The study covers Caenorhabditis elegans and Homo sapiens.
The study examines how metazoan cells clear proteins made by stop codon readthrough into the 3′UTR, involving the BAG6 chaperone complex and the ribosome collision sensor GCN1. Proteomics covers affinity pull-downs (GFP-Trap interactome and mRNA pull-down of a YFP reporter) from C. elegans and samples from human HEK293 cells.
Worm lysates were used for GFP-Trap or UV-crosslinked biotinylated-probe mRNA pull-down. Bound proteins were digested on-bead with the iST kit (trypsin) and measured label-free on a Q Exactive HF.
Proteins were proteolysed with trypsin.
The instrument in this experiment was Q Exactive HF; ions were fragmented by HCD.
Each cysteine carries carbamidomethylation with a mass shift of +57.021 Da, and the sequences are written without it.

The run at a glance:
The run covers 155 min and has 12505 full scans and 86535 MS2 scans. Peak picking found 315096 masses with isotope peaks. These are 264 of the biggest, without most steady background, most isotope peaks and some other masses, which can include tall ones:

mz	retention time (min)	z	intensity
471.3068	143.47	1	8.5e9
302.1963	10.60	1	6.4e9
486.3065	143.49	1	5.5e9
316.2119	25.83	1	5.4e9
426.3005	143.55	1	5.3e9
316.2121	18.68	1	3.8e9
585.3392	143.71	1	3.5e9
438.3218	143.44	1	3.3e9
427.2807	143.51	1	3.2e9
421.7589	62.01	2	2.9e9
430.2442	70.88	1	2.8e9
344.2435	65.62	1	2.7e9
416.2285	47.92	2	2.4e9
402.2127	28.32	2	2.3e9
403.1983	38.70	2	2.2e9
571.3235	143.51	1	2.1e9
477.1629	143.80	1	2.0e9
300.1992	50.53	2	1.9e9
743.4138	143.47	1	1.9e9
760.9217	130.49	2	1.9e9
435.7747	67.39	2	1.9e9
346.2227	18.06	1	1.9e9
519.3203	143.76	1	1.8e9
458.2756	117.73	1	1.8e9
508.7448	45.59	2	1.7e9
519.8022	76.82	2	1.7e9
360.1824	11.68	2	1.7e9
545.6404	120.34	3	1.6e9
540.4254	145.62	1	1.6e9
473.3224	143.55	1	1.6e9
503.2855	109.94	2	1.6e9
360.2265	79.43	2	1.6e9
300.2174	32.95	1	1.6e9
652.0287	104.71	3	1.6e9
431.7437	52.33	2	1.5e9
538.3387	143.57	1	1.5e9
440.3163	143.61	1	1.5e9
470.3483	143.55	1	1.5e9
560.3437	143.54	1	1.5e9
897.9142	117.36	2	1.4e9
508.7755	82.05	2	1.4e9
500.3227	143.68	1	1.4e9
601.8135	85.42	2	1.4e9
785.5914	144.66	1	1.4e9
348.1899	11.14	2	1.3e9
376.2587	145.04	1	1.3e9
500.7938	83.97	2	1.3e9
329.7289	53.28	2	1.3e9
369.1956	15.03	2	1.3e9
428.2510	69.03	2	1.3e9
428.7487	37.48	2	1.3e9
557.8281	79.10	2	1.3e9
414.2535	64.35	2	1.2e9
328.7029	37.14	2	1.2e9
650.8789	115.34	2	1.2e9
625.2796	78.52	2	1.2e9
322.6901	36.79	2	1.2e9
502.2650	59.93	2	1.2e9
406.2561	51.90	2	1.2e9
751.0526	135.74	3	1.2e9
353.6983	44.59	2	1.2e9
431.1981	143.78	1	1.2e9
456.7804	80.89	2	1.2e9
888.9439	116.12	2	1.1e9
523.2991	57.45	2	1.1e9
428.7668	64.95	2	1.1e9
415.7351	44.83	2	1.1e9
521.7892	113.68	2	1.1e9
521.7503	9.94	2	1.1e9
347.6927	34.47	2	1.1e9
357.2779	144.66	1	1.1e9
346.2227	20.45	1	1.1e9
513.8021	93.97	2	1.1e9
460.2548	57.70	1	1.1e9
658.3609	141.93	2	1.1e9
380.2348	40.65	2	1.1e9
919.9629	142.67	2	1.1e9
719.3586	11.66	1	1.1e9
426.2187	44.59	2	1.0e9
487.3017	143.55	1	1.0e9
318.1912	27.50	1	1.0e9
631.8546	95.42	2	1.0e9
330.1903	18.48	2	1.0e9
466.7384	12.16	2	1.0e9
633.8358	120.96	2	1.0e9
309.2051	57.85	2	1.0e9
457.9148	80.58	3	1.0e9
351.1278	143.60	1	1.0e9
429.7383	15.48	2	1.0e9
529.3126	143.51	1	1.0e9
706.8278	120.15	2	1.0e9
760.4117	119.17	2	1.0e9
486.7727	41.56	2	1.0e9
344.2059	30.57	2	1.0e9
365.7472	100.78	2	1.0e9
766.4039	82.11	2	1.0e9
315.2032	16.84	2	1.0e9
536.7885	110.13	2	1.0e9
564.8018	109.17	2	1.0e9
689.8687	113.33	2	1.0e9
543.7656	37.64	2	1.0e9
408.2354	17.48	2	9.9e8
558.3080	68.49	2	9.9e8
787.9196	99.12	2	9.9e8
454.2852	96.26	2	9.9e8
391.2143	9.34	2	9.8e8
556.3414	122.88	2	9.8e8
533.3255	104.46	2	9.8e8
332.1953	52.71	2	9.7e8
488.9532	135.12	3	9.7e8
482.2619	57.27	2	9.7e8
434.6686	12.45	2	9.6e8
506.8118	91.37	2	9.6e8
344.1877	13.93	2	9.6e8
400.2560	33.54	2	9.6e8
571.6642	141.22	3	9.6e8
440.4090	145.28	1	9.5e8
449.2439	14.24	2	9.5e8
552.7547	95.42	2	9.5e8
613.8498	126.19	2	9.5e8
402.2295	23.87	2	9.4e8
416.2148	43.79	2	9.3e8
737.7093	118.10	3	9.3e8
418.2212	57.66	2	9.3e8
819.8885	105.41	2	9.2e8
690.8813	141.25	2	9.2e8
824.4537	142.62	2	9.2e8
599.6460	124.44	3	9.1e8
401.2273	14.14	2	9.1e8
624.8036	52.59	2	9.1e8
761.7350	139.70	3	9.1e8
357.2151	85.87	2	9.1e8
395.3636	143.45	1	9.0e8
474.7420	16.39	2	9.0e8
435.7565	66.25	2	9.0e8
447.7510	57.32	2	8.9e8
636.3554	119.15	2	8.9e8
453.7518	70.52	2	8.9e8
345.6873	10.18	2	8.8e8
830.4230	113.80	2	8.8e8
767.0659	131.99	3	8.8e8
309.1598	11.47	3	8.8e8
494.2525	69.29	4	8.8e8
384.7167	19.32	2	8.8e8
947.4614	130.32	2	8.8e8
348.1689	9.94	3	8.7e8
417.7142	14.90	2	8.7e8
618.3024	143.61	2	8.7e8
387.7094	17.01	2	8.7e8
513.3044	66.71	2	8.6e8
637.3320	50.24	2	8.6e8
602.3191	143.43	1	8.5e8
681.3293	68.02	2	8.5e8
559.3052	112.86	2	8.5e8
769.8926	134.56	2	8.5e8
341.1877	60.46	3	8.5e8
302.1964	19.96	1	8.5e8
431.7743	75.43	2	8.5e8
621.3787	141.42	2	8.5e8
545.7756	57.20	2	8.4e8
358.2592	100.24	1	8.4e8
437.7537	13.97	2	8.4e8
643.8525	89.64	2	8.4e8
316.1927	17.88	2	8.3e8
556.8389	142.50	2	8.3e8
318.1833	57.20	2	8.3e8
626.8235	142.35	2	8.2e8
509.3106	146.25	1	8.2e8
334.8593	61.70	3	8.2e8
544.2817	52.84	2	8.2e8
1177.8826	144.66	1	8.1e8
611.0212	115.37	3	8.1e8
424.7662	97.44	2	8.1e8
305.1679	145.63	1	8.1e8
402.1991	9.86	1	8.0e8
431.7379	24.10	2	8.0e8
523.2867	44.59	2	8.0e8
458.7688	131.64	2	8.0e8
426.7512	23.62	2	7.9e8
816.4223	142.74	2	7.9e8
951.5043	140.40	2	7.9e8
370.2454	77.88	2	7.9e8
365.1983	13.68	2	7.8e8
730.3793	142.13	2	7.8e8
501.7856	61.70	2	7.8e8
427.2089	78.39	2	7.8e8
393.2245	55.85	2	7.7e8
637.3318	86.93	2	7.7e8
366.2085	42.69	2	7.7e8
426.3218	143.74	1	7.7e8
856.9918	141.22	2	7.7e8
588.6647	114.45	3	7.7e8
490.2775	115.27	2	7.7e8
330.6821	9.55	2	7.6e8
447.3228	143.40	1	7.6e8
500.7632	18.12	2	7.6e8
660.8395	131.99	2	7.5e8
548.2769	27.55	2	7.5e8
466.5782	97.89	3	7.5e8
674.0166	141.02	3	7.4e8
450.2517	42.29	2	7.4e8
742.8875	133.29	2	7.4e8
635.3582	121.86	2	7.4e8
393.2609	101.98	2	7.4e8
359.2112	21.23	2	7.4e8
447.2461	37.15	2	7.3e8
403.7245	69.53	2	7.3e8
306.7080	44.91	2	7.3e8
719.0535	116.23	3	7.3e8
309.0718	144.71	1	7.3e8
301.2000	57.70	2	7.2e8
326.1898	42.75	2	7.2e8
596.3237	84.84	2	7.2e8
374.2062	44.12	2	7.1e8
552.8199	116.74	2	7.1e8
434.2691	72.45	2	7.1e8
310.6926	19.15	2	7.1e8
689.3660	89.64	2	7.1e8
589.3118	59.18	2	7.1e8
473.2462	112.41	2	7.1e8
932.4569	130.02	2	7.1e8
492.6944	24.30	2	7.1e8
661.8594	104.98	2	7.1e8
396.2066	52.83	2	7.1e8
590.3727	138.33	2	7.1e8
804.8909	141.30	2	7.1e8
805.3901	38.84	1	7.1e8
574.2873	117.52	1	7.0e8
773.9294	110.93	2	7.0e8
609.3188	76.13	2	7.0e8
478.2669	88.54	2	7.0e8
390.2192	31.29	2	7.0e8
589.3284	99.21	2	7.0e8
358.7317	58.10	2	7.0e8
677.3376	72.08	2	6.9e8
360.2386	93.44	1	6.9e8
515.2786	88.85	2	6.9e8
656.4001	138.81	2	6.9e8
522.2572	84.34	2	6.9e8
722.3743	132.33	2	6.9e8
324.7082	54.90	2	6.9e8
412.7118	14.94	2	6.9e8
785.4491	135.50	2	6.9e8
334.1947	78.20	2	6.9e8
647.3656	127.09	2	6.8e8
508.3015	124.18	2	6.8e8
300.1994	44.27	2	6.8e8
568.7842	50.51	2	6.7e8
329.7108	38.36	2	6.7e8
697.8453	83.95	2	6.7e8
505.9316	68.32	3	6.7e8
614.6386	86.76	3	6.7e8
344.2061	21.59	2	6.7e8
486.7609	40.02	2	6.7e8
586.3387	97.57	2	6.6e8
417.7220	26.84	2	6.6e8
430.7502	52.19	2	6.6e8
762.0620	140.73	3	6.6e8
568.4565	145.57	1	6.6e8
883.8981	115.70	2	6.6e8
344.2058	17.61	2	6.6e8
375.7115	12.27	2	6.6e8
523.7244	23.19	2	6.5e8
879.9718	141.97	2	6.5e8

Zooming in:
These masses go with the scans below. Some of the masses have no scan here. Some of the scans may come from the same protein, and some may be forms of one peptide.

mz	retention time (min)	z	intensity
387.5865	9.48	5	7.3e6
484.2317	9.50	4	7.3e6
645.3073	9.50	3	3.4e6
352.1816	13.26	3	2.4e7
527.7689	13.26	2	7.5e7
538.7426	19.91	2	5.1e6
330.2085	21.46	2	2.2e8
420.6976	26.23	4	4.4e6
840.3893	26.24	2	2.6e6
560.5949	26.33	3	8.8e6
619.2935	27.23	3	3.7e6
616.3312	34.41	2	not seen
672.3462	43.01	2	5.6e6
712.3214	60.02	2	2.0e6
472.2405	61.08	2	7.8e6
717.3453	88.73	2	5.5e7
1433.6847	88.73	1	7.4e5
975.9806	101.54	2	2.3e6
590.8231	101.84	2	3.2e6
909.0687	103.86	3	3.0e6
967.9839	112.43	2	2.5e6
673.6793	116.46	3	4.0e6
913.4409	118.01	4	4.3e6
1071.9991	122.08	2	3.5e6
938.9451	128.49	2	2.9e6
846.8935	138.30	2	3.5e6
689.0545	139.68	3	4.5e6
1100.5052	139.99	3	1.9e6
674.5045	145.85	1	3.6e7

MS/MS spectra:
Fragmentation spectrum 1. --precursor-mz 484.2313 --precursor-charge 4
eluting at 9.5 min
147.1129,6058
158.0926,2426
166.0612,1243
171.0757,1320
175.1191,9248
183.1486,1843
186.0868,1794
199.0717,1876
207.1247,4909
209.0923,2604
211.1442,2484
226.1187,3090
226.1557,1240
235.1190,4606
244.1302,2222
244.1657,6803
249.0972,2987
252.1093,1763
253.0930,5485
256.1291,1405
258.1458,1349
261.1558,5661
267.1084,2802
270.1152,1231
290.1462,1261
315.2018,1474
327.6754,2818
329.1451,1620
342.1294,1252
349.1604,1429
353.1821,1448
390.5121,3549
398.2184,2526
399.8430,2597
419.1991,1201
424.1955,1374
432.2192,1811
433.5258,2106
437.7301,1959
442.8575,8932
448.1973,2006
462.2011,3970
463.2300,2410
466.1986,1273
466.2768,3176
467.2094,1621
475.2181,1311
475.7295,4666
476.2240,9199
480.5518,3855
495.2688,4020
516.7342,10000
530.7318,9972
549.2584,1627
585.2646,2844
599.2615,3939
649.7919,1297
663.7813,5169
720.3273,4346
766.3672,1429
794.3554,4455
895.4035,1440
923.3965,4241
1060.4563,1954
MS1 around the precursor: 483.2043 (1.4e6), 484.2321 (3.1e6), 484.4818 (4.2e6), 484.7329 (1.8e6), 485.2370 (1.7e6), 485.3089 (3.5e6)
Fragment matches:
147.1129 y(1) +K
261.1558 y(2) +N
398.2184 y(3) +H
495.2688 y(4) +P
437.7301 y(7) 2+ +HEL
253.0930 b(2) +HD
794.3554 b(6)
923.3965 b(7) +E
462.2011 b(7) 2+
1060.4563 b(8) +H
530.7318 b(8) 2+
599.2615 b(9) 2+ +H
399.8430 b(9) 3+
663.7813 b(10) 2+ +E
442.8575 b(10) 3+
720.3273 b(11) 2+ +L
480.5518 b(11) 3+
244.1302 y(2)-NH3
895.4035 a(7)
349.1604 int(PHN)
Assignment: HDQQREEHHELPHNK (very strong, 99%)
From: Glycogenin-1 (gyg-1, H2KYQ5)

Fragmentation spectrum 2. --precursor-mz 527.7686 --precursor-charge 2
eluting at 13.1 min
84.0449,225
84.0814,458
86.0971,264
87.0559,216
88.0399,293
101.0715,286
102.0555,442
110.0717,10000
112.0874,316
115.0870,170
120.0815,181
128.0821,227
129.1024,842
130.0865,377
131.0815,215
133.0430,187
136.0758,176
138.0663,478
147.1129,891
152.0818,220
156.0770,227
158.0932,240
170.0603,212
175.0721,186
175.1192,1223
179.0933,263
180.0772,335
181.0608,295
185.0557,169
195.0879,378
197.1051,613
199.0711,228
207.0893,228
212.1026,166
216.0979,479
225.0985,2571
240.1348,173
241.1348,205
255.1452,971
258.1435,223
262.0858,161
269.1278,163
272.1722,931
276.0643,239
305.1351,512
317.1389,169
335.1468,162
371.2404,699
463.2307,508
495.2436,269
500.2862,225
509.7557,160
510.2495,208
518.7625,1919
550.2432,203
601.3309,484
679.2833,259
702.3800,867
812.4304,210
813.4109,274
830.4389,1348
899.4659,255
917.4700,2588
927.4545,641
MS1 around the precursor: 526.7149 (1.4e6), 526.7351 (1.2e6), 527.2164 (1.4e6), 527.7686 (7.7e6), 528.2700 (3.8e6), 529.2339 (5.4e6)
Fragment matches:
175.1192 y(1) +R
272.1722 y(2) +P
371.2404 y(3) +V
500.2862 y(4) +E
601.3309 y(5) +T
702.3800 y(6) +T
830.4389 y(7) +Q
917.4700 y(8) +S
225.0985 b(2) +HS
158.0932 y(1)-NH3
255.1452 y(2)-NH3
812.4304 y(7)-H2O
813.4109 y(7)-NH3
899.4659 y(8)-H2O
207.0893 b(2)-H2O
335.1468 b(3)-H2O
269.1278 b(5)-H2O 2+
197.1051 a(2)
518.7625 precursor-H2O 2+
216.0979 int(SQ)
84.0449 Imm-E-H2O
101.0715 Imm-Q
102.0555 Imm-E
110.0717 Imm-H
112.0874 Imm-R-NH3
Assignment: HSQTTEVPR (very strong, 99%)
From: Collagen alpha-2(IV) chain (let-2, P17140)

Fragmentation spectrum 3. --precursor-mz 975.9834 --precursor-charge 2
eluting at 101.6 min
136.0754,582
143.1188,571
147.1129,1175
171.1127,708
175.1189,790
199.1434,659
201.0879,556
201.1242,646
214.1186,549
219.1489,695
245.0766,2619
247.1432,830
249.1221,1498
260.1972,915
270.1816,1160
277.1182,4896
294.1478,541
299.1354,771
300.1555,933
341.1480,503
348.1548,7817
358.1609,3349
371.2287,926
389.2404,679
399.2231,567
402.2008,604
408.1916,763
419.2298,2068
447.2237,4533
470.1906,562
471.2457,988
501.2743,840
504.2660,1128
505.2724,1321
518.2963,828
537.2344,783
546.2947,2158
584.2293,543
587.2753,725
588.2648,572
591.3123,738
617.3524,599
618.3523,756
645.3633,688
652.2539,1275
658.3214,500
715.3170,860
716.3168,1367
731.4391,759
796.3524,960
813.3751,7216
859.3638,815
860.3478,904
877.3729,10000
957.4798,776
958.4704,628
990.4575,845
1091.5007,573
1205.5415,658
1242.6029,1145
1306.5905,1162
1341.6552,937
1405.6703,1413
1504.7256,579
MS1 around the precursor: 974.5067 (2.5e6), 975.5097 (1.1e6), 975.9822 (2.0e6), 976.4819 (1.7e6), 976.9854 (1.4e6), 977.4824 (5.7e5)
Fragment matches:
147.1129 y(1) +K
294.1478 y(2) +M(ox)
408.1916 y(3) +N
537.2344 y(4) +E
652.2539 y(5) +D
877.3729 y(7) +PQ
990.4575 y(8) +I
1091.5007 y(9) +T
1205.5415 y(10) +N
1306.5905 y(11) +T
1405.6703 y(12) +V
1504.7256 y(13) +V
277.1182 b(2) +FE
348.1548 b(3) +A
447.2237 b(4) +V
546.2947 b(5) +V
645.3633 b(6) +V
588.2648 y(5)-CH4SO
716.3168 y(6)-CH4SO
813.3751 y(7)-CH4SO
859.3638 y(7)-H2O
860.3478 y(7)-NH3
1242.6029 y(11)-CH4SO
1341.6552 y(12)-CH4SO
249.1221 a(2)
419.2298 a(4)
518.2963 a(5)
143.1188 int(AV-CO)
171.1127 int(AV)
199.1434 int(VV)
201.0879 int(EA)
201.1242 int(VT)
245.0766 int(DE)
270.1816 int(AVV)
300.1555 int(EAV)
341.1480 int(PQD)
399.2231 int(EAVV)
470.1906 int(PQDE)
584.2293 int(PQDEN)
Assignment: FEAVVVTNTIPQDENM(ox)K (very strong, 99%)
From: ribose-phosphate diphosphokinase (prps-1, Q6AHR3)

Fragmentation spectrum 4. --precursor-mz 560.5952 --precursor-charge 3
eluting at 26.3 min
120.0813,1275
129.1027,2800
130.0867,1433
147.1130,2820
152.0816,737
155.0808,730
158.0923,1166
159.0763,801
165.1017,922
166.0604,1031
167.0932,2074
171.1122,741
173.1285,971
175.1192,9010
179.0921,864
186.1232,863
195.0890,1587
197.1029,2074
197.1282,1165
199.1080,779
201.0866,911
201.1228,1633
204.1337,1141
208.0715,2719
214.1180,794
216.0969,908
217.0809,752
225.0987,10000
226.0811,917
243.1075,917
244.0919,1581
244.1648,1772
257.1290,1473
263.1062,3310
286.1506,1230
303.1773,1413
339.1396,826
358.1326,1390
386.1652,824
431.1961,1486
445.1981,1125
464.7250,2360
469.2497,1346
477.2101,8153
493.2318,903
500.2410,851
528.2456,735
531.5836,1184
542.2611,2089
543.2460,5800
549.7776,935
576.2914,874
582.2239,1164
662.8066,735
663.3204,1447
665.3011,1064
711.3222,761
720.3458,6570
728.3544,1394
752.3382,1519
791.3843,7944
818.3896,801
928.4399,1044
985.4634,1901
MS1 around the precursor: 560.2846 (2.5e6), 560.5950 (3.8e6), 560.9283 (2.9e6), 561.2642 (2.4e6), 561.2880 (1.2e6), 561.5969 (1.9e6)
Fragment matches:
175.1192 y(1) +R
303.1773 y(2) +Q
576.2914 y(4) +CL
663.3204 y(5) +S
720.3458 y(6) +G
791.3843 y(7) +A
928.4399 y(8) +H
464.7250 y(8) 2+
985.4634 y(9) +G
493.2318 y(9) 2+
549.7776 y(10) 2+ +L
531.5836 y(14) 3+
225.0987 b(2) +SH
339.1396 b(3) +N
582.2239 b(5) +QD
752.3382 b(7) +LG
445.1981 b(8) 2+ +H
158.0923 y(1)-NH3
286.1506 y(2)-NH3
662.8066 y(12)-NH3 2+
197.1029 a(2)
167.0932 int(GH-CO)
171.1122 int(LG)
195.0890 int(GH)
216.0969 int(AGS)
243.1075 int(NQ)
244.0919 int(QD)
Assignment: SHNQDLGHAGSCLQR (very strong, 99%)
From: Collagen alpha-2(IV) chain (let-2, P17140)

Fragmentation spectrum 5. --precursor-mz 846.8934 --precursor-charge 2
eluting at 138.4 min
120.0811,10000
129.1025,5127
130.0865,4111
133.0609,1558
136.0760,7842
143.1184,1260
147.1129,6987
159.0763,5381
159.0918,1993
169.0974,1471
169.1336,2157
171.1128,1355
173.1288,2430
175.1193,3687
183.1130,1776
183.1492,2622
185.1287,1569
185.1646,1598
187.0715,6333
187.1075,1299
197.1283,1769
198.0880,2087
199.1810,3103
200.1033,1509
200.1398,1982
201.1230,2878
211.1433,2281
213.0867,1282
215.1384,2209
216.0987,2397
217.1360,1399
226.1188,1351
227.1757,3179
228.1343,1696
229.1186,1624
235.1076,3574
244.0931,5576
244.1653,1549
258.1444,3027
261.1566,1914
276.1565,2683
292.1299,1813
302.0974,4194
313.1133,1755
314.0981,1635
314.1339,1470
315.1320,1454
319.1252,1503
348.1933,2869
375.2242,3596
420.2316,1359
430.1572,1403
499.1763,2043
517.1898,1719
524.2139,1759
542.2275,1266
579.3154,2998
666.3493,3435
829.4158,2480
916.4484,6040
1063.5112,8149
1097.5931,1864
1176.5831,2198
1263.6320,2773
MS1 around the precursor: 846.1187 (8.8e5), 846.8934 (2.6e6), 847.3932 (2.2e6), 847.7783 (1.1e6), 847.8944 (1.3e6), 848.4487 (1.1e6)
Fragment matches:
147.1129 y(1) +K
276.1565 y(2) +E
375.2242 y(3) +V
579.3154 y(5) +GF
666.3493 y(6) +S
829.4158 y(7) +Y
916.4484 y(8) +S
1063.5112 y(9) +F
1176.5831 y(10) +L
1263.6320 y(11) +S
187.0715 b(2) +DA
302.0974 b(3) +D
430.1572 b(4) +Q
517.1898 b(5) +S
129.1025 y(1)-H2O
130.0865 y(1)-NH3
258.1444 y(2)-H2O
499.1763 b(5)-H2O
159.0763 a(2)
173.1288 int(SL-CO)
183.1130 int(SL-H2O)
198.0880 int(QS-H2O)
201.1230 int(SL)
216.0987 int(QS)
229.1186 int(VE)
235.1076 int(FS)
244.0931 int(DQ)
292.1299 int(SGF)
315.1320 int(ADQ)
348.1933 int(SLF)
120.0811 Imm-F
136.0760 Imm-Y
Assignment: DADQSLFSYSGFVEK (very strong, 99%)
From: Maestro heat-like repeat-containing protein family member 1 homolog (hpo-27, K8ERU3)

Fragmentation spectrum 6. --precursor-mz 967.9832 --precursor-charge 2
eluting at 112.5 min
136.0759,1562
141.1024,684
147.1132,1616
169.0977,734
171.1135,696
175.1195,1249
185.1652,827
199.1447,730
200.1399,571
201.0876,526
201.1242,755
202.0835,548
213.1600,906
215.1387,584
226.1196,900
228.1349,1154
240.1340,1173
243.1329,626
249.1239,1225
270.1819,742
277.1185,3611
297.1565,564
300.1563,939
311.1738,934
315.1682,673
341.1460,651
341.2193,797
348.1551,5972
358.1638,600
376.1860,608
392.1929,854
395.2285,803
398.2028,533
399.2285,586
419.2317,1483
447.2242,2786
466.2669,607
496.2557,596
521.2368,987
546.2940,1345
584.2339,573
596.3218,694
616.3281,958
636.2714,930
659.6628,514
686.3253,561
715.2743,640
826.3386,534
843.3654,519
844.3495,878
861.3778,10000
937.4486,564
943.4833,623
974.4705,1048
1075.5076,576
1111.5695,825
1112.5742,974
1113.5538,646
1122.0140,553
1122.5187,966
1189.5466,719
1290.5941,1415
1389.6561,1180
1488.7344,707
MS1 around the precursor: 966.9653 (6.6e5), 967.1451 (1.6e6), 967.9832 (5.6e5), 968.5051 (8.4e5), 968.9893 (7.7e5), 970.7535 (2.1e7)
Against scan 3, this peptide measures about 16.00 Da lighter. The peaks in common include scan 3's b(2), b(3), b(4), b(5) and y(1). Moved by the same mass: scan 3's y(3) to 392.1929, y(4) to 521.2368, y(7) to 861.3778, y(8) to 974.4705, y(9) to 1075.5076.
Fragment matches:
147.1132 y(1) +K
392.1929 y(3) +NM
521.2368 y(4) +E
636.2714 y(5) +D
861.3778 y(7) +PQ
974.4705 y(8) +I
1075.5076 y(9) +T
1189.5466 y(10) +N
1290.5941 y(11) +T
1389.6561 y(12) +V
1488.7344 y(13) +V
277.1185 b(2) +FE
348.1551 b(3) +A
447.2242 b(4) +V
546.2940 b(5) +V
843.3654 y(7)-H2O
844.3495 y(7)-NH3
686.3253 y(12)-H2O 2+
943.4833 b(9)-H2O
249.1239 a(2)
419.2317 a(4)
171.1135 int(AV)
199.1447 int(VV)
201.0876 int(EA)
201.1242 int(VT)
215.1387 int(TI)
226.1196 int(PQ)
270.1819 int(AVV)
297.1565 int(VTN-H2O)
300.1563 int(EAV)
315.1682 int(VTN)
341.1460 int(PQD)
584.2339 int(PQDEN)
715.2743 int(PQDENM)
Assignment: FEAVVVTNTIPQDENMK (very strong, 99%)
From: ribose-phosphate diphosphokinase (prps-1, Q6AHR3)

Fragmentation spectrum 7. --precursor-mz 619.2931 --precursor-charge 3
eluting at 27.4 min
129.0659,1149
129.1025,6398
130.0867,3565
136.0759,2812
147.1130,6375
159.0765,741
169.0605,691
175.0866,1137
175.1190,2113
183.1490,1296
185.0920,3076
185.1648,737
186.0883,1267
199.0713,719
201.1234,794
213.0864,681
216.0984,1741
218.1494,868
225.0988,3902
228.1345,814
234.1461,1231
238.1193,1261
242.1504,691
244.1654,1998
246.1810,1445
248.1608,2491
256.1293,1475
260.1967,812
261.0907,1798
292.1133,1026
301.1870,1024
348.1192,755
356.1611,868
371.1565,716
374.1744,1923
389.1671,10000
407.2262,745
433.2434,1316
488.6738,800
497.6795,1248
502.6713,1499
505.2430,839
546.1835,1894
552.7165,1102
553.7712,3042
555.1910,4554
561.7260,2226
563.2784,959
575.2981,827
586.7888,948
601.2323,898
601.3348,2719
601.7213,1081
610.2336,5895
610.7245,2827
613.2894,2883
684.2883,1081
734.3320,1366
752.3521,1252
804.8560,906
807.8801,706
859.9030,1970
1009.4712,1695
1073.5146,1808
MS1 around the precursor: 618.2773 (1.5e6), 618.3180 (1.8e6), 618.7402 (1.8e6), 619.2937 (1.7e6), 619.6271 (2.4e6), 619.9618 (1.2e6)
Fragment matches:
147.1130 y(1) +K
248.1608 y(2) +T
1073.5146 y(9)
586.7888 y(10) 2+ +V
752.3521 y(13) 2+ +TTE
859.9030 y(15) 2+ +SQ
225.0988 b(2) +HS
684.2883 b(6)
804.8560 b(14) 2+
129.1025 y(1)-H2O
130.0867 y(1)-NH3
807.8801 y(14)-NH3 2+
613.2894 precursor-H2O 3+
Assignment: HSQTTEVPRCPEGQ(deam)TK (weak, 55%)
From: Collagen alpha-2(IV) chain (let-2, P17140), if the peptide is right

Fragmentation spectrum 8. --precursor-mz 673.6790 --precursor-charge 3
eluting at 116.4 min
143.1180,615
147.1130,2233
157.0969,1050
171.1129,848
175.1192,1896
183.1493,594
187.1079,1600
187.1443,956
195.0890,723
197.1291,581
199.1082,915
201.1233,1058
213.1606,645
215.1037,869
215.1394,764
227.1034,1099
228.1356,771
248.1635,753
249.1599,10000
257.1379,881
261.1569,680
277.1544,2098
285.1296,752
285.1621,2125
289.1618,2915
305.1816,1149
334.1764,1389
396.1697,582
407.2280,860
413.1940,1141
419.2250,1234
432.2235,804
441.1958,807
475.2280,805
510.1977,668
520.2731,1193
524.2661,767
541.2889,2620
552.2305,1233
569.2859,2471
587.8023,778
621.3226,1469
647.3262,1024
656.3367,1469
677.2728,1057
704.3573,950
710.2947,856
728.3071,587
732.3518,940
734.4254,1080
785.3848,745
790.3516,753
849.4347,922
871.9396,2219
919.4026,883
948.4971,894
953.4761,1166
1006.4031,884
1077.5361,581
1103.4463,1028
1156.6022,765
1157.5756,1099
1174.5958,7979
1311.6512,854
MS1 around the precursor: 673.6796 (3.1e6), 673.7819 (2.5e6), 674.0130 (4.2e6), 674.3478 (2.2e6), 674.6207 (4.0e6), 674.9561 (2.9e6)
Fragment matches:
147.1130 y(1) +K
248.1635 y(2) +T
305.1816 y(3) +G
419.2250 y(4) +N
520.2731 y(5) +T
621.3226 y(6) +T
849.4347 y(8) +DL
948.4971 y(9) +V
1077.5361 y(10) +E
1174.5958 y(11) +P
587.8023 y(11) 2+
1311.6512 y(12) +H
656.3367 y(12) 2+
871.9396 y(16) 2+
953.4761 y(17) 2+ +Y
277.1544 b(2) +LY
334.1764 b(3) +G
1157.5756 y(11)-NH3
647.3262 y(12)-H2O 2+
785.3848 y(14)-NH3 2+
249.1599 a(2)
157.0969 int(GV)
187.1079 int(VD-CO)
187.1443 int(LT-CO)
197.1291 int(LT-H2O)
199.1082 int(PE-CO)
215.1037 int(VD)
215.1394 int(LT)
227.1034 int(PE)
228.1356 int(VQ)
413.1940 int(QFH)
432.2235 int(GVQF)
441.1958 int(PEVD)
Assignment: LYGVQFHPEVDLTTNGTK (very strong, 99%)
From: Probable GMP synthase [glutamine-hydrolyzing] (gmps-1, Q09580)

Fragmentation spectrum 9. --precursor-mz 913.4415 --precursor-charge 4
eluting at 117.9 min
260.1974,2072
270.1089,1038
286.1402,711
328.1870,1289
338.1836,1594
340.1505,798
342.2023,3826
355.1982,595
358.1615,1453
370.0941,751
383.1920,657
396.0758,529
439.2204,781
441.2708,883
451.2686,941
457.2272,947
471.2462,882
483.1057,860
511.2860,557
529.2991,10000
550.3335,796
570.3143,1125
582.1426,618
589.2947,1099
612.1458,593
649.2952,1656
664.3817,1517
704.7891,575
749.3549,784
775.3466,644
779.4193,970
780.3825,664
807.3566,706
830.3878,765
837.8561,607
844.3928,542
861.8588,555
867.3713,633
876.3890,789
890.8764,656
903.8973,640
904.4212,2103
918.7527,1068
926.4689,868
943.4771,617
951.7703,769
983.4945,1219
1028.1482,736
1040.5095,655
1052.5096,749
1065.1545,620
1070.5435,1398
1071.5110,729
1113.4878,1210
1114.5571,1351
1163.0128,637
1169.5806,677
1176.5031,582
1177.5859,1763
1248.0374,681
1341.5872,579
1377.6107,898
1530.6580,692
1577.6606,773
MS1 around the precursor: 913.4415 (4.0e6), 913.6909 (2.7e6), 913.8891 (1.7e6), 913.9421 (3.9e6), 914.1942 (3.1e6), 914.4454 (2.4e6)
Fragment matches:
260.1974 y(2) +LK
529.2991 y(5) +PGD
830.3878 y(8) +EGD
943.4771 y(9) +I
1177.5859 y(11) +PH
589.2947 y(11) 2+
1377.6107 y(26) 2+
918.7527 y(26) 3+
951.7703 y(27) 3+ +V
342.2023 b(3) +VLE
441.2708 b(4) +V
570.3143 b(5) +E
511.2860 y(5)-H2O
844.3928 b(16)-NH3 2+
1071.5110 b(20)-NH3 2+
270.1089 int(GDP)
286.1402 int(EVG)
328.1870 int(VEV)
340.1505 int(EVE-H2O)
358.1615 int(EVE)
383.1920 int(PGDL)
457.2272 int(EVEV)
471.2462 int(LEVE)
649.2952 int(PHIEGD)
Assignment: VLEVEVEVGADNGHQQIFHGEGEPHIEGDPGDLK (strong, 90%)
From: DnaJ homolog dnj-20 (dnj-20, Q8MPX3)

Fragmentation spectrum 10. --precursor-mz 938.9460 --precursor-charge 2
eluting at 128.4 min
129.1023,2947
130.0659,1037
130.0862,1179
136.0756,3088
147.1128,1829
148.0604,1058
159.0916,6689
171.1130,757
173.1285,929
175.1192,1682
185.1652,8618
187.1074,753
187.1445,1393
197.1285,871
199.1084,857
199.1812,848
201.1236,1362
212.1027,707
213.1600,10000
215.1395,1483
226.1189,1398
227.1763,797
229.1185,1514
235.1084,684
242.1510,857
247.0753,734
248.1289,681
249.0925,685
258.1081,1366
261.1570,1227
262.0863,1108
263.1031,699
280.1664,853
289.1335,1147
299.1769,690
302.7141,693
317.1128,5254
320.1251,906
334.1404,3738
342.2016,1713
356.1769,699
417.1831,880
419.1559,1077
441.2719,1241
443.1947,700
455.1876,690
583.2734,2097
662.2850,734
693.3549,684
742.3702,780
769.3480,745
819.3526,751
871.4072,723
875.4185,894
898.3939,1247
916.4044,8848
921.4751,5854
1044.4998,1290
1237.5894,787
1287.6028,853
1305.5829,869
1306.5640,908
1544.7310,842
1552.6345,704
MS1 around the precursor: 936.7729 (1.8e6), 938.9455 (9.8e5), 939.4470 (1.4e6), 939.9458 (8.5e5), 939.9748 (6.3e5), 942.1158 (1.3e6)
Fragment matches:
148.0604 y(1) +E
334.1404 y(2) +W
819.3526 y(7)
916.4044 y(8) +P
1044.4998 y(9) +K
1305.5829 y(11) +TC
213.1600 b(2) +VL
441.2719 b(4) +LD
898.3939 y(8)-H2O
185.1652 a(2)
199.1812 int(LL-CO)
201.1236 int(LD-CO)
227.1763 int(LL)
229.1185 int(LD)
247.0753 int(DM)
262.0863 int(TC)
289.1335 int(CK)
342.2016 int(LLD)
583.2734 int(PPGTTE)
159.0916 Imm-W
Assignment: VLLDMTCKPPGTTEWE (very strong, 99%)
From: Probable GMP synthase [glutamine-hydrolyzing] (gmps-1, Q09580)

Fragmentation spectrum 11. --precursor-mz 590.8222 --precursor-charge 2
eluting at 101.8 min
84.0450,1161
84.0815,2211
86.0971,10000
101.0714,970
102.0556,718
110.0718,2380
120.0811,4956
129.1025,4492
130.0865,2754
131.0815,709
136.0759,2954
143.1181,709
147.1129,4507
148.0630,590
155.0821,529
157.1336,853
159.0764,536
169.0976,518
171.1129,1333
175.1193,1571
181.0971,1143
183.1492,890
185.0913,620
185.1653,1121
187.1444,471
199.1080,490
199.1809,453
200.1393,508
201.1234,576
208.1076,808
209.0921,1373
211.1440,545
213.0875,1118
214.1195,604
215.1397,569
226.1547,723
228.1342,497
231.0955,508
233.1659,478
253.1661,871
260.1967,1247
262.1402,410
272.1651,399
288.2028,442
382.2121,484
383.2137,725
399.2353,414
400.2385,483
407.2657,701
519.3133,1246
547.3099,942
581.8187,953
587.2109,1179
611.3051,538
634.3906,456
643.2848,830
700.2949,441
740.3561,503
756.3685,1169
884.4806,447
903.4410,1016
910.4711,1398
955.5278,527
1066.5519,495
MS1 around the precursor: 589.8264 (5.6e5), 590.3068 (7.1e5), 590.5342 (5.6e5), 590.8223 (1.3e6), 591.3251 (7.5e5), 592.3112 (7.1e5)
Fragment matches:
147.1129 y(1) +K
260.1967 y(2) +I
407.2657 y(3) +F
634.3906 y(5) +NL
399.2353 y(6) 2+ +Y
884.4806 y(7) +S
955.5278 y(8) +A
129.1025 y(1)-H2O
130.0865 y(1)-NH3
208.1076 b(2)-H2O
209.0921 b(2)-NH3
643.2848 b(6)-H2O
756.3685 b(7)-H2O
903.4410 b(8)-H2O
101.0714 a(1)
581.8187 precursor-H2O 2+
131.0815 int(AS-CO)
159.0764 int(AS)
169.0976 int(PA)
200.1393 int(NL-CO)
228.1342 int(NL)
84.0450 Imm-Q-NH3
84.0815 Imm-K-NH3
86.0971 Imm-L/I
120.0811 Imm-F
136.0759 Imm-Y
Assignment: QPASYNLFIK (very strong, 99%)
From: Maestro heat-like repeat-containing protein family member 1 homolog (hpo-27, K8ERU3)

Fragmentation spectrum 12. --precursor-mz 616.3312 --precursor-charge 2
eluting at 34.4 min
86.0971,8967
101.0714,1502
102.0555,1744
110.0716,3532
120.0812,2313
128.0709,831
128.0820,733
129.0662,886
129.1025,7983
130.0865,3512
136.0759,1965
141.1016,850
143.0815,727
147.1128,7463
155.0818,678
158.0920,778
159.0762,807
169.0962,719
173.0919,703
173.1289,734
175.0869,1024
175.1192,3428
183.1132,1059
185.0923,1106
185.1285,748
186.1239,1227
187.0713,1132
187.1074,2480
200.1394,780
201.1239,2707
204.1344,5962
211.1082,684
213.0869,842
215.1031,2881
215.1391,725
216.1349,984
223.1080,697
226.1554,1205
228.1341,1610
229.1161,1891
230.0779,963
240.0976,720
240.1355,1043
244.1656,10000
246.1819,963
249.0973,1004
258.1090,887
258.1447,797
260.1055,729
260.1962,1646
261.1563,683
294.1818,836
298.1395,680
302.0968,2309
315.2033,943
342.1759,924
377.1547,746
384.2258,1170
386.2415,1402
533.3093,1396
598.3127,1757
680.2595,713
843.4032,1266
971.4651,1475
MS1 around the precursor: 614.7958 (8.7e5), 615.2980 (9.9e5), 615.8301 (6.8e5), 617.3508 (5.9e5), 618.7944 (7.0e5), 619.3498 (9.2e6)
Fragment matches: no ion series assigned
Assignment: unassigned

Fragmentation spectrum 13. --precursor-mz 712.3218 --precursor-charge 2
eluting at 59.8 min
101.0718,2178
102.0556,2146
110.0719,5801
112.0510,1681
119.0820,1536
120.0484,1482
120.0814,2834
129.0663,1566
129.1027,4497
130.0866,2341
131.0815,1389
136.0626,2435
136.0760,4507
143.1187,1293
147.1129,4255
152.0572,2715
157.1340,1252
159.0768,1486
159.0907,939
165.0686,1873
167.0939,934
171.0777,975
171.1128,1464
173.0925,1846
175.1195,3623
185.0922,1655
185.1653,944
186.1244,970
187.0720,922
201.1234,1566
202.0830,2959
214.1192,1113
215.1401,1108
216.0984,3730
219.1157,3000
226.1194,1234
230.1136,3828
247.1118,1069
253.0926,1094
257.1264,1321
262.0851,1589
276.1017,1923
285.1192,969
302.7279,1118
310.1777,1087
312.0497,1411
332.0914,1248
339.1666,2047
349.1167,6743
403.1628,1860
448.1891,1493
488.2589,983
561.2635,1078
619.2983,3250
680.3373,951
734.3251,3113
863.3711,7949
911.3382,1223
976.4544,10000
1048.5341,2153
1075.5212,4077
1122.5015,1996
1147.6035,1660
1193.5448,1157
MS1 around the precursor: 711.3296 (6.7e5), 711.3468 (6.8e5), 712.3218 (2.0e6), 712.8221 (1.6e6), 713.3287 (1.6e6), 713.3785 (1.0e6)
Fragment matches:
175.1195 y(1) +R
488.2589 y(4) +NQA
619.2983 y(5) +M
734.3251 y(6) +D
863.3711 y(7) +E
976.4544 y(8) +I
1075.5212 y(9) +V
202.0830 b(2) +SN
349.1167 b(3) +M(ox)
448.1891 b(4) +V
285.1192 b(3)-CH4SO
332.0914 b(3)-NH3
101.0718 Imm-Q
102.0556 Imm-E
Assignment: SNM(ox)VIEDMNQAR (very strong, 99%)
From: Maestro heat-like repeat-containing protein family member 1 homolog (hpo-27, K8ERU3)

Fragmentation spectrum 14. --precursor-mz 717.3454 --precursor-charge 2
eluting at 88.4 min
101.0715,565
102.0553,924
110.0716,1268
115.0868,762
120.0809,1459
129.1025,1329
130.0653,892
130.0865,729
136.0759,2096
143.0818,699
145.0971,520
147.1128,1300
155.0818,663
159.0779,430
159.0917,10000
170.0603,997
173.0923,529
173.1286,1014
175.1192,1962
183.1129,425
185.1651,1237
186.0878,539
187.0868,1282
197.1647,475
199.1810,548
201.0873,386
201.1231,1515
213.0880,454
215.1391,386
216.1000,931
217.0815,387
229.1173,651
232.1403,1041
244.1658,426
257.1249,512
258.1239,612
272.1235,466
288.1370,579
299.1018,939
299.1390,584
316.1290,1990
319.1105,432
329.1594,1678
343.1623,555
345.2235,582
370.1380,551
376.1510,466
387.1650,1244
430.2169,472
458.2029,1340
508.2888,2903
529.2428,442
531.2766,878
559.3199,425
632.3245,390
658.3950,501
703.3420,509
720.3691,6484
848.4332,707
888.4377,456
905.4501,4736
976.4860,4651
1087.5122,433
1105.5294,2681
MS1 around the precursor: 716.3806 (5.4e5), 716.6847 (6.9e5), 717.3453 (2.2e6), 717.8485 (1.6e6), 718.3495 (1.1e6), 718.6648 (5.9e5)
Fragment matches:
175.1192 y(1) +R
232.1403 y(2) +G
345.2235 y(3) +L
508.2888 y(4) +Y
720.3691 y(6) +PD
848.4332 y(7) +Q
905.4501 y(8) +G
976.4860 y(9) +A
1105.5294 y(10) +E
143.0818 b(2) +AA
329.1594 b(3) +W
458.2029 b(4) +E
529.2428 b(5) +A
703.3420 y(6)-NH3
1087.5122 y(10)-H2O
115.0868 a(2)
173.0923 int(EA-CO)
186.0878 int(GQ)
201.0873 int(EA)
213.0880 int(PD)
257.1249 int(AGQ)
258.1239 int(AW)
288.1370 int(WE-CO)
316.1290 int(WE)
376.1510 int(PDY)
387.1650 int(AWE)
101.0715 Imm-Q
102.0553 Imm-E
136.0759 Imm-Y
159.0917 Imm-W
Assignment: AAWEAGQPDYLGR (very strong, 99%)
From: Glycogenin-1 (gyg-1, H2KYQ5)

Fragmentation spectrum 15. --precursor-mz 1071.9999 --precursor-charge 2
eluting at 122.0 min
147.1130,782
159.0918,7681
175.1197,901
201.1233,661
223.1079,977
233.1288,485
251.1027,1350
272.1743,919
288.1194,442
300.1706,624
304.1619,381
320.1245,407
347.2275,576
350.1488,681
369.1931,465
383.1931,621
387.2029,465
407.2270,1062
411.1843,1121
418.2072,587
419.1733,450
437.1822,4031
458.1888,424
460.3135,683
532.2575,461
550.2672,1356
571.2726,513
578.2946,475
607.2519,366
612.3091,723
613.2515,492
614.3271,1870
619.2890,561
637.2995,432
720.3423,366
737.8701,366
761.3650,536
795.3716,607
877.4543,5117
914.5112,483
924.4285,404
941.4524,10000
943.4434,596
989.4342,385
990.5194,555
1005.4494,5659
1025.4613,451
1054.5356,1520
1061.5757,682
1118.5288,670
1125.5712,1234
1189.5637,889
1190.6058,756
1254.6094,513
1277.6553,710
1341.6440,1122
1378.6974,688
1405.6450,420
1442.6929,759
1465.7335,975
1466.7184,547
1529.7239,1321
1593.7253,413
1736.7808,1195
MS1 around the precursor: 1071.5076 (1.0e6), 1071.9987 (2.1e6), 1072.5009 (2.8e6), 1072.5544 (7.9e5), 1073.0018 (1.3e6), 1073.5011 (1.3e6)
Fragment matches:
175.1197 y(1) +R
304.1619 y(2) +E
418.2072 y(3) +N
614.3271 y(5) +PV
761.3650 y(6) +M(ox)
1005.4494 y(8) +PM(ox)
1118.5288 y(9) +I
1189.5637 y(10) +A
1405.6450 y(12) +SE
1593.7253 y(14) +ST
251.1027 b(2) +SY
437.1822 b(3) +W
550.2672 b(4) +L
637.2995 b(5) +S
1025.4613 b(9)
941.4524 y(8)-CH4SO
1054.5356 y(9)-CH4SO
1125.5712 y(10)-CH4SO
1254.6094 y(11)-CH4SO
1341.6440 y(12)-CH4SO
1442.6929 y(13)-CH4SO
1529.7239 y(14)-CH4SO
419.1733 b(3)-H2O
532.2575 b(4)-H2O
619.2890 b(5)-H2O
720.3423 b(6)-H2O
223.1079 a(2)
201.1233 int(LS)
272.1743 int(WL-CO)
288.1194 int(SEA)
300.1706 int(WL)
350.1488 int(YW)
369.1931 int(WLS-H2O)
387.2029 int(WLS)
159.0918 Imm-W
Assignment: SYWLSTSEAIPM(ox)M(ox)PVNER (very strong, 99%)
From: Collagen alpha-2(IV) chain (let-2, P17140)

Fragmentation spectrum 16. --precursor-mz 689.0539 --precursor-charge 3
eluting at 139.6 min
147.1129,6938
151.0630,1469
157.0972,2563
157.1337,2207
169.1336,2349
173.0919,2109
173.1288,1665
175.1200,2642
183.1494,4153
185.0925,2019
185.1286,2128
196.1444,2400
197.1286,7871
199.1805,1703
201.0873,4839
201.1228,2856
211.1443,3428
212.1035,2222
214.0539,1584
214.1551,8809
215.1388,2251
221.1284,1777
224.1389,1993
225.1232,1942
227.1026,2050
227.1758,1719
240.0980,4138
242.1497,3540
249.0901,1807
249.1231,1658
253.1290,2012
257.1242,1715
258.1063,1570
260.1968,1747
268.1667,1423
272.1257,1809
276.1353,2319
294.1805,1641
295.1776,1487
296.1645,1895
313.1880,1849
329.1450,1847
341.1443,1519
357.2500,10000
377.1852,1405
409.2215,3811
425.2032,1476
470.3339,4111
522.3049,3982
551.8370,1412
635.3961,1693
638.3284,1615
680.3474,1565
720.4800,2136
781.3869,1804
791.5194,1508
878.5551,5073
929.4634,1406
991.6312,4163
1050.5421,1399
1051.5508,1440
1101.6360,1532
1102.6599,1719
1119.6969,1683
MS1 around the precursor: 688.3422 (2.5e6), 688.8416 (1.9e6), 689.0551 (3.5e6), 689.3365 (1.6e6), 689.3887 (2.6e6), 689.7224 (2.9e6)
Fragment matches:
147.1129 y(1) +K
260.1968 y(2) +I
357.2500 y(3) +P
470.3339 y(4) +L
720.4800 y(6) +HI
791.5194 y(7) +A
878.5551 y(8) +S
991.6312 y(9) +I
1119.6969 y(10) +Q
242.1497 b(2) +QL
313.1880 b(3) +A
1102.6599 y(10)-NH3
551.8370 y(10)-NH3 2+
224.1389 b(2)-H2O
225.1232 b(2)-NH3
295.1776 b(3)-H2O
296.1645 b(3)-NH3
425.2032 b(4)-NH3
781.3869 b(7)-H2O
214.1551 a(2)
157.1337 int(LA-CO)
173.0919 int(AE-CO)
173.1288 int(IS-CO)
183.1494 int(LP-CO)
185.1286 int(LA)
199.1805 int(IL-CO)
201.0873 int(AE)
201.1228 int(IS)
211.1443 int(LP)
221.1284 int(TF-CO)
227.1758 int(IL)
240.0980 int(EQ-H2O)
249.1231 int(TF)
257.1242 int(QQ)
258.1063 int(EQ)
276.1353 int(FQ)
329.1450 int(AEQ)
377.1852 int(QTF)
409.2215 int(ISAH)
Assignment: QLAEQQTFQISAHILPIK (very strong, 99%)
From: Probable GMP synthase [glutamine-hydrolyzing] (gmps-1, Q09580)

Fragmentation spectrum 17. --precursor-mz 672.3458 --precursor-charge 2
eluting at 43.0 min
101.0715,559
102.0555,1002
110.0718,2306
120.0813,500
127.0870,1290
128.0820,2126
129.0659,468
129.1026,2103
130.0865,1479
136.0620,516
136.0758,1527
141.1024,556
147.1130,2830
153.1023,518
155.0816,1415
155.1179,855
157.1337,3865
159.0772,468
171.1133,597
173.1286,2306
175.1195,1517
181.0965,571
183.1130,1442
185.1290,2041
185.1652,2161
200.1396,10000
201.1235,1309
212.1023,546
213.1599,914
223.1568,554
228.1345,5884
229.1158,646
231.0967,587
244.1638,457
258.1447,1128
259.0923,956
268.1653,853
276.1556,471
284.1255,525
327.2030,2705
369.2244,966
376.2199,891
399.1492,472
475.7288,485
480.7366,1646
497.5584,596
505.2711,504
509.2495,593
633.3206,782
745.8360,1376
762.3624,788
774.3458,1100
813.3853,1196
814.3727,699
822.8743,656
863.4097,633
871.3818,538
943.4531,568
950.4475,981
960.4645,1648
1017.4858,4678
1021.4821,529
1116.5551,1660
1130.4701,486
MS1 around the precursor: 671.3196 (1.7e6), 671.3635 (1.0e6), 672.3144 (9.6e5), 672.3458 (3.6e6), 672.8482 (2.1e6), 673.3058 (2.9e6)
Fragment matches:
147.1130 y(1) +K
376.2199 y(4) +SAA
633.3206 y(6) +QE
762.3624 y(7) +E
863.4097 y(8) +T
960.4645 y(9) +P
480.7366 y(9) 2+
1017.4858 y(10) +G
509.2495 y(10) 2+
1116.5551 y(11) +V
228.1345 b(2) +NL
327.2030 b(3) +V
129.1026 y(1)-H2O
130.0865 y(1)-NH3
201.1235 y(2)-NH3
200.1396 a(2)
127.0870 int(GP-CO)
155.0816 int(GP)
159.0772 int(SA)
185.1652 int(LV-CO)
213.1599 int(LV)
231.0967 int(TE)
101.0715 Imm-Q
102.0555 Imm-E
Assignment: NLVGPTEQESAAK (very strong, 99%)
From: Maestro heat-like repeat-containing protein family member 1 homolog (hpo-27, K8ERU3)
Likely co-fragmented peptide: ALEGPGPGEDAAHSENNPPR/3 at m/z 672.31, with y(1) 175.1195, b(2) 185.1290, y(3) 369.2244, y(7) 813.3853, y(8) 950.4475, y(9) 1021.4821

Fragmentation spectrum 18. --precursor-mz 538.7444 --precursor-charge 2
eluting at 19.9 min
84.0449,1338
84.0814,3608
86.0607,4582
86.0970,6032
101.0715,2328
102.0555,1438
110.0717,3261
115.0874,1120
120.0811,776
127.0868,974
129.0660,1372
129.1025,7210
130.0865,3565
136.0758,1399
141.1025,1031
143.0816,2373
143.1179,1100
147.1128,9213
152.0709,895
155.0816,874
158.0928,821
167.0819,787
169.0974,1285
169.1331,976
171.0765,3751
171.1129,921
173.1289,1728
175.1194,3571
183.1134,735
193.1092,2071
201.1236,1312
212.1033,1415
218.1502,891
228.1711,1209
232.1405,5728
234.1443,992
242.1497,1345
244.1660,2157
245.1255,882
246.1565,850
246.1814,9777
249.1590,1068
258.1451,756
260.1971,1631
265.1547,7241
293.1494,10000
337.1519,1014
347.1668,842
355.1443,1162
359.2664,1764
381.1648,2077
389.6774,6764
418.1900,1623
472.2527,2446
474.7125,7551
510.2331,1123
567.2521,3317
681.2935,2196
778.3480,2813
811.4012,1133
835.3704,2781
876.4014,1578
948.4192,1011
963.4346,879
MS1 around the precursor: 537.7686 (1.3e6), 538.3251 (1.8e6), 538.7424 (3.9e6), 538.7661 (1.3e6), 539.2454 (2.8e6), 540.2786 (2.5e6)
Fragment matches:
175.1194 y(1) +R
232.1405 y(2) +G
347.1668 y(3) +D
681.2935 y(6) +NGY
778.3480 y(7) +P
389.6774 y(7) 2+
835.3704 y(8) +G
418.1900 y(8) 2+
948.4192 y(9) +P(ox)
474.7125 y(9) 2+
129.0660 b(2) +GA
510.2331 b(6)
567.2521 b(7) +G
158.0928 y(1)-NH3
381.1648 y(7)-NH3 2+
101.0715 a(2)
136.0758 Imm-Y
Assignment: GAP(ox)GPNGYDGR (strong, 90%)
From: Collagen alpha-2(IV) chain (let-2, P17140)

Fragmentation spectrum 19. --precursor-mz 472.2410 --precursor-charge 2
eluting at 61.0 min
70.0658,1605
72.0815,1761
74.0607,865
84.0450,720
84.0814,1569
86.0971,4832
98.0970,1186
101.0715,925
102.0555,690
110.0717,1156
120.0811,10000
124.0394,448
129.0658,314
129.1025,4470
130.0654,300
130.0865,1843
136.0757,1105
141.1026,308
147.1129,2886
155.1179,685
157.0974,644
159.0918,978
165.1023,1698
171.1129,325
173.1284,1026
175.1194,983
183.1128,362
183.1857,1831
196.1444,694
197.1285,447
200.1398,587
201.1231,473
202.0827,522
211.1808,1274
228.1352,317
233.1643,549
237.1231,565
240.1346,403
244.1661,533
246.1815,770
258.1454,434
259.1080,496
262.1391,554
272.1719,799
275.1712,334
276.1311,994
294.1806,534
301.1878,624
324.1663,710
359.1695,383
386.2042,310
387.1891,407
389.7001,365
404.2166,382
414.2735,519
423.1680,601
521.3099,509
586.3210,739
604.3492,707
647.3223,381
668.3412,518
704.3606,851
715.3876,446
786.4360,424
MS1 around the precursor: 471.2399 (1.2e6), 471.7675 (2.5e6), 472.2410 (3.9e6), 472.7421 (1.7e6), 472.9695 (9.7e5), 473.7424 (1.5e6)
Fragment matches:
147.1129 y(1) +K
246.1815 y(2) +V
521.3099 y(4) +FQ
668.3412 y(5) +M(ox)
276.1311 b(2) +FQ
423.1680 b(3) +M(ox)
129.1025 y(1)-H2O
130.0865 y(1)-NH3
259.1080 b(2)-NH3
359.1695 b(3)-CH4SO
72.0815 Imm-V
84.0450 Imm-Q-NH3
84.0814 Imm-K-NH3
101.0715 Imm-Q
120.0811 Imm-F
Assignment: FQM(ox)FQVK (very strong, 98%)
From: DnaJ homolog dnj-20 (dnj-20, Q8MPX3)
Likely co-fragmented peptide: GVTVGDIGPK/2 at m/z 471.77, with b(2) 157.0974, y(2) 244.1661, b(3) 258.1454, y(3) 301.1878, y(4) 414.2735, y(6) 586.3210, y(8) 786.4360

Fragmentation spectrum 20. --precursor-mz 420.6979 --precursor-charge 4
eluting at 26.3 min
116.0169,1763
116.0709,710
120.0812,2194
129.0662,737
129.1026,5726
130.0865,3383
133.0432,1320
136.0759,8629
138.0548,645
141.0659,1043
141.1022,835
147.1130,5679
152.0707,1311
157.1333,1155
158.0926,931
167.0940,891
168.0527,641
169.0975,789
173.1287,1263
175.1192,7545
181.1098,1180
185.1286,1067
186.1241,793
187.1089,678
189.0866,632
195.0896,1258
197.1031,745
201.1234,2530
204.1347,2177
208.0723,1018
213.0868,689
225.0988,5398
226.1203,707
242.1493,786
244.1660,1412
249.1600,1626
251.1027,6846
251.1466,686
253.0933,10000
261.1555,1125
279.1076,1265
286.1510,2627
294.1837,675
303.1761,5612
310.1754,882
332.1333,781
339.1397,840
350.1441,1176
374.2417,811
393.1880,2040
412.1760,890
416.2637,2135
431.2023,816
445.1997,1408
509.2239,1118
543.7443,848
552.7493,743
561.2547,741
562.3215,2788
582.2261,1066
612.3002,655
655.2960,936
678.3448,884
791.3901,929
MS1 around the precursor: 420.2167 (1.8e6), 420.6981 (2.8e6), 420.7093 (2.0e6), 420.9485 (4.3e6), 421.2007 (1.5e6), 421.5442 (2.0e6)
The same neutral mass as scan 4, in a different charge state and at about the same time. Shared peaks include scan 4's b(2), b(3), b(5), b(8) 2+, y(1), y(2) and y(7).
Fragment matches:
175.1192 y(1) +R
303.1761 y(2) +Q
416.2637 y(3) +L
791.3901 y(7)
225.0988 b(2) +SH
339.1397 b(3) +N
582.2261 b(5) +QD
445.1997 b(8) 2+ +LGH
509.2239 b(10) 2+ +AG
552.7493 b(11) 2+ +S
158.0926 y(1)-NH3
286.1510 y(2)-NH3
543.7443 b(11)-H2O 2+
197.1031 a(2)
133.0432 Imm-C(cam)
Assignment: SHNQDLGHAGSCLQR (very strong, 99%)
From: Collagen alpha-2(IV) chain (let-2, P17140)

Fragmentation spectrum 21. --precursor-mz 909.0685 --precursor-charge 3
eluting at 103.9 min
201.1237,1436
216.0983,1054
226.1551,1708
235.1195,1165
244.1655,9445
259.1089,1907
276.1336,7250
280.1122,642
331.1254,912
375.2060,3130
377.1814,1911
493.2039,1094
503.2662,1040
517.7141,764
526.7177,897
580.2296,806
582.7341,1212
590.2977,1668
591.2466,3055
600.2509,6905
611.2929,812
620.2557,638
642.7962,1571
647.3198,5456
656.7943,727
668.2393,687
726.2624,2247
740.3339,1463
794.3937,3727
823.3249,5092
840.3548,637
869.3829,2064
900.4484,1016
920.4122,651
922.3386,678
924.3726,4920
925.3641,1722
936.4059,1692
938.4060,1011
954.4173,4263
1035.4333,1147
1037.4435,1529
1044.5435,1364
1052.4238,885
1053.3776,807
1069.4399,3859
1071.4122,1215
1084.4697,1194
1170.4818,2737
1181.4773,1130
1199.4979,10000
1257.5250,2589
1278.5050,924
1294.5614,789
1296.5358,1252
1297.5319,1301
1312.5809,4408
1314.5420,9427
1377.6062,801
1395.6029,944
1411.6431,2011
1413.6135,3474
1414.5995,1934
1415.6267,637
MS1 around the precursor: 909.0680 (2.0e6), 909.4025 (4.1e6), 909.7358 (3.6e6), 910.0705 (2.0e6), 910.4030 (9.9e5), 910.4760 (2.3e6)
Fragment matches:
244.1655 y(2) +PK
375.2060 y(3) +M
503.2662 y(4) +Q
590.2977 y(5) +S
647.3198 y(6) +G
794.3937 y(7) +F
954.4173 y(8) +C
1069.4399 y(9) +D
1170.4818 y(10) +T
1257.5250 y(11) +S
1314.5420 y(12) +G
1413.6135 y(13) +V
276.1336 b(2) +FQ
377.1814 b(3) +T
611.2929 b(5) +PH
740.3339 b(6) +E
869.3829 b(7) +E
1084.4697 b(9) +SQ
1199.4979 b(10) +D
600.2509 b(10) 2+
1312.5809 b(11) +I
656.7943 b(11) 2+
1411.6431 b(12) +V
226.1551 y(2)-H2O
936.4059 y(8)-H2O
1052.4238 y(9)-NH3
526.7177 y(9)-NH3 2+
620.2557 y(11)-H2O 2+
1296.5358 y(12)-H2O
1395.6029 y(13)-H2O
259.1089 b(2)-NH3
938.4060 b(8)-H2O
1181.4773 b(10)-H2O
591.2466 b(10)-H2O 2+
1294.5614 b(11)-H2O
216.0983 int(SQ)
235.1195 int(PH)
331.1254 int(SQD)
493.2039 int(PHEE)
1297.5319 y(12)-H2O isotope
Assignment: FQTPHEESQDIVGSTDCFGSQMPK (very strong, 99%)
From: Glycogenin-1 (gyg-1, H2KYQ5)

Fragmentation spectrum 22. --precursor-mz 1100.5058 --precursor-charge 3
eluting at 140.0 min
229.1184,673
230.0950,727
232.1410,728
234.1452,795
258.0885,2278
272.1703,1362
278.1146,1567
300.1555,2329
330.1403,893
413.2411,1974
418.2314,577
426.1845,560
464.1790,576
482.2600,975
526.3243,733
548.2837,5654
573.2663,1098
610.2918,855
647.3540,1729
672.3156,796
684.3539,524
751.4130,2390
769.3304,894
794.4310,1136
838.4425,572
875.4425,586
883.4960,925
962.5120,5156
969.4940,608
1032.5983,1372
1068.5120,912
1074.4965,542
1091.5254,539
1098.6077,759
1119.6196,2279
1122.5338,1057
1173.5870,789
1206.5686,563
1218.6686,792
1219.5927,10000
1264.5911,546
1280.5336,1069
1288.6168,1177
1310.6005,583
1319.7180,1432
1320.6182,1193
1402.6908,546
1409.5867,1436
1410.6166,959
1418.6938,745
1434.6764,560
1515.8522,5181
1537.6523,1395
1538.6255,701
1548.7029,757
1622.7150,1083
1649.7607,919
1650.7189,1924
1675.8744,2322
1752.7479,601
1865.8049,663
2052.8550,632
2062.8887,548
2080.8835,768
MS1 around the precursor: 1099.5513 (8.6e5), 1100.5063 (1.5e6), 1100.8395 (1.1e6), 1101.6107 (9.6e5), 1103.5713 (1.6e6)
Fragment matches:
548.2837 y(4)
647.3540 y(5) +V
794.4310 y(6) +F
962.5120 y(8) +PA
1122.5338 y(9) +C
1219.5927 y(10) +P
610.2918 y(10) 2+
1320.6182 y(11) +T
1434.6764 y(12) +N
1548.7029 y(13) +N
1649.7607 y(14) +T
1310.6005 y(22) 2+
278.1146 b(2) +YN
464.1790 b(4) +AD
1280.5336 b(11)
1409.5867 b(12) +E
1537.6523 b(13) +Q
769.3304 b(13) 2+
1650.7189 b(14) +I
1865.8049 b(16) +TN
2080.8835 b(18) +NT
2062.8887 b(18)-H2O
1622.7150 a(14)
229.1184 int(EV)
230.0950 int(PC-CO)
258.0885 int(PC)
330.1403 int(TNN)
672.3156 int(PCPAFV)
Assignment: YNADSETDREVEQITNNTPCPAFVPFER (very strong, 99%)
From: Glycogenin-1 (gyg-1, H2KYQ5)

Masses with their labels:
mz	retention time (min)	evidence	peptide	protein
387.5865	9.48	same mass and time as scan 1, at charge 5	HDQQREEHHELPHNK	gyg-1
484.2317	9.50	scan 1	HDQQREEHHELPHNK	gyg-1
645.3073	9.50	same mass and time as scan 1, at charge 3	HDQQREEHHELPHNK	gyg-1
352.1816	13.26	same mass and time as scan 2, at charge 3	HSQTTEVPR	let-2
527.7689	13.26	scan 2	HSQTTEVPR	let-2
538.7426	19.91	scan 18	GAP(ox)GPNGYDGR	let-2
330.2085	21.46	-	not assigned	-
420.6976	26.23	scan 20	SHNQDLGHAGSCLQR	let-2
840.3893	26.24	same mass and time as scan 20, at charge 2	SHNQDLGHAGSCLQR	let-2
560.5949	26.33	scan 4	SHNQDLGHAGSCLQR	let-2
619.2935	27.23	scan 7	HSQTTEVPRCPEGQ(deam)TK (uncertain)	let-2, if the peptide is right
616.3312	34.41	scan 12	not assigned	-
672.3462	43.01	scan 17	NLVGPTEQESAAK	hpo-27
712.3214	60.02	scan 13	SNM(ox)VIEDMNQAR	hpo-27
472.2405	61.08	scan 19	FQM(ox)FQVK	dnj-20
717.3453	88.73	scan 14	AAWEAGQPDYLGR	gyg-1
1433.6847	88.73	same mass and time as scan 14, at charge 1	AAWEAGQPDYLGR	gyg-1
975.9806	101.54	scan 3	FEAVVVTNTIPQDENM(ox)K	prps-1
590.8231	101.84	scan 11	QPASYNLFIK	hpo-27
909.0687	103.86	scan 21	FQTPHEESQDIVGSTDCFGSQMPK	gyg-1
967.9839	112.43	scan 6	FEAVVVTNTIPQDENMK	prps-1
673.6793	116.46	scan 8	LYGVQFHPEVDLTTNGTK	gmps-1
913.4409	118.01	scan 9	VLEVEVEVGADNGHQQIFHGEGEPHIEGDPGDLK	dnj-20
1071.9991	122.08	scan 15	SYWLSTSEAIPM(ox)M(ox)PVNER	let-2
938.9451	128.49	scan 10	VLLDMTCKPPGTTEWE	gmps-1
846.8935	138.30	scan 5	DADQSLFSYSGFVEK	hpo-27
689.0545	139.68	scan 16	QLAEQQTFQISAHILPIK	gmps-1
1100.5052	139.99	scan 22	YNADSETDREVEQITNNTPCPAFVPFER	gyg-1
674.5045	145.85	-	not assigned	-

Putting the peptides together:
- Scans 1, 14, 21 and 22: 4 peptides of Glycogenin-1 (gyg-1, H2KYQ5). These scans cover residues 319-385 and 401-413 of its 429 residues.
- Scans 2, 4, 15, 18 and 20: 4 peptides of Collagen alpha-2(IV) chain (let-2, P17140). These scans cover residues 504-514, 1537-1545, 1568-1582 and 1606-1623 of its 1758 residues. Scan 7 may belong here too.
- Scans 5, 11, 13 and 17: 4 peptides of Maestro heat-like repeat-containing protein family member 1 homolog (hpo-27, K8ERU3). These scans cover residues 475-487, 1121-1135, 1400-1411 and 1668-1677 of its 1768 residues.
- Scans 8, 10 and 16: 3 peptides of Probable GMP synthase [glutamine-hydrolyzing] (gmps-1, Q09580). These scans cover residues 220-237, 539-556 and 730-745 of its 745 residues.
- Scans 9 and 19: 2 peptides of DnaJ homolog dnj-20 (dnj-20, Q8MPX3). These scans cover residues 184-190 and 206-239 of its 355 residues.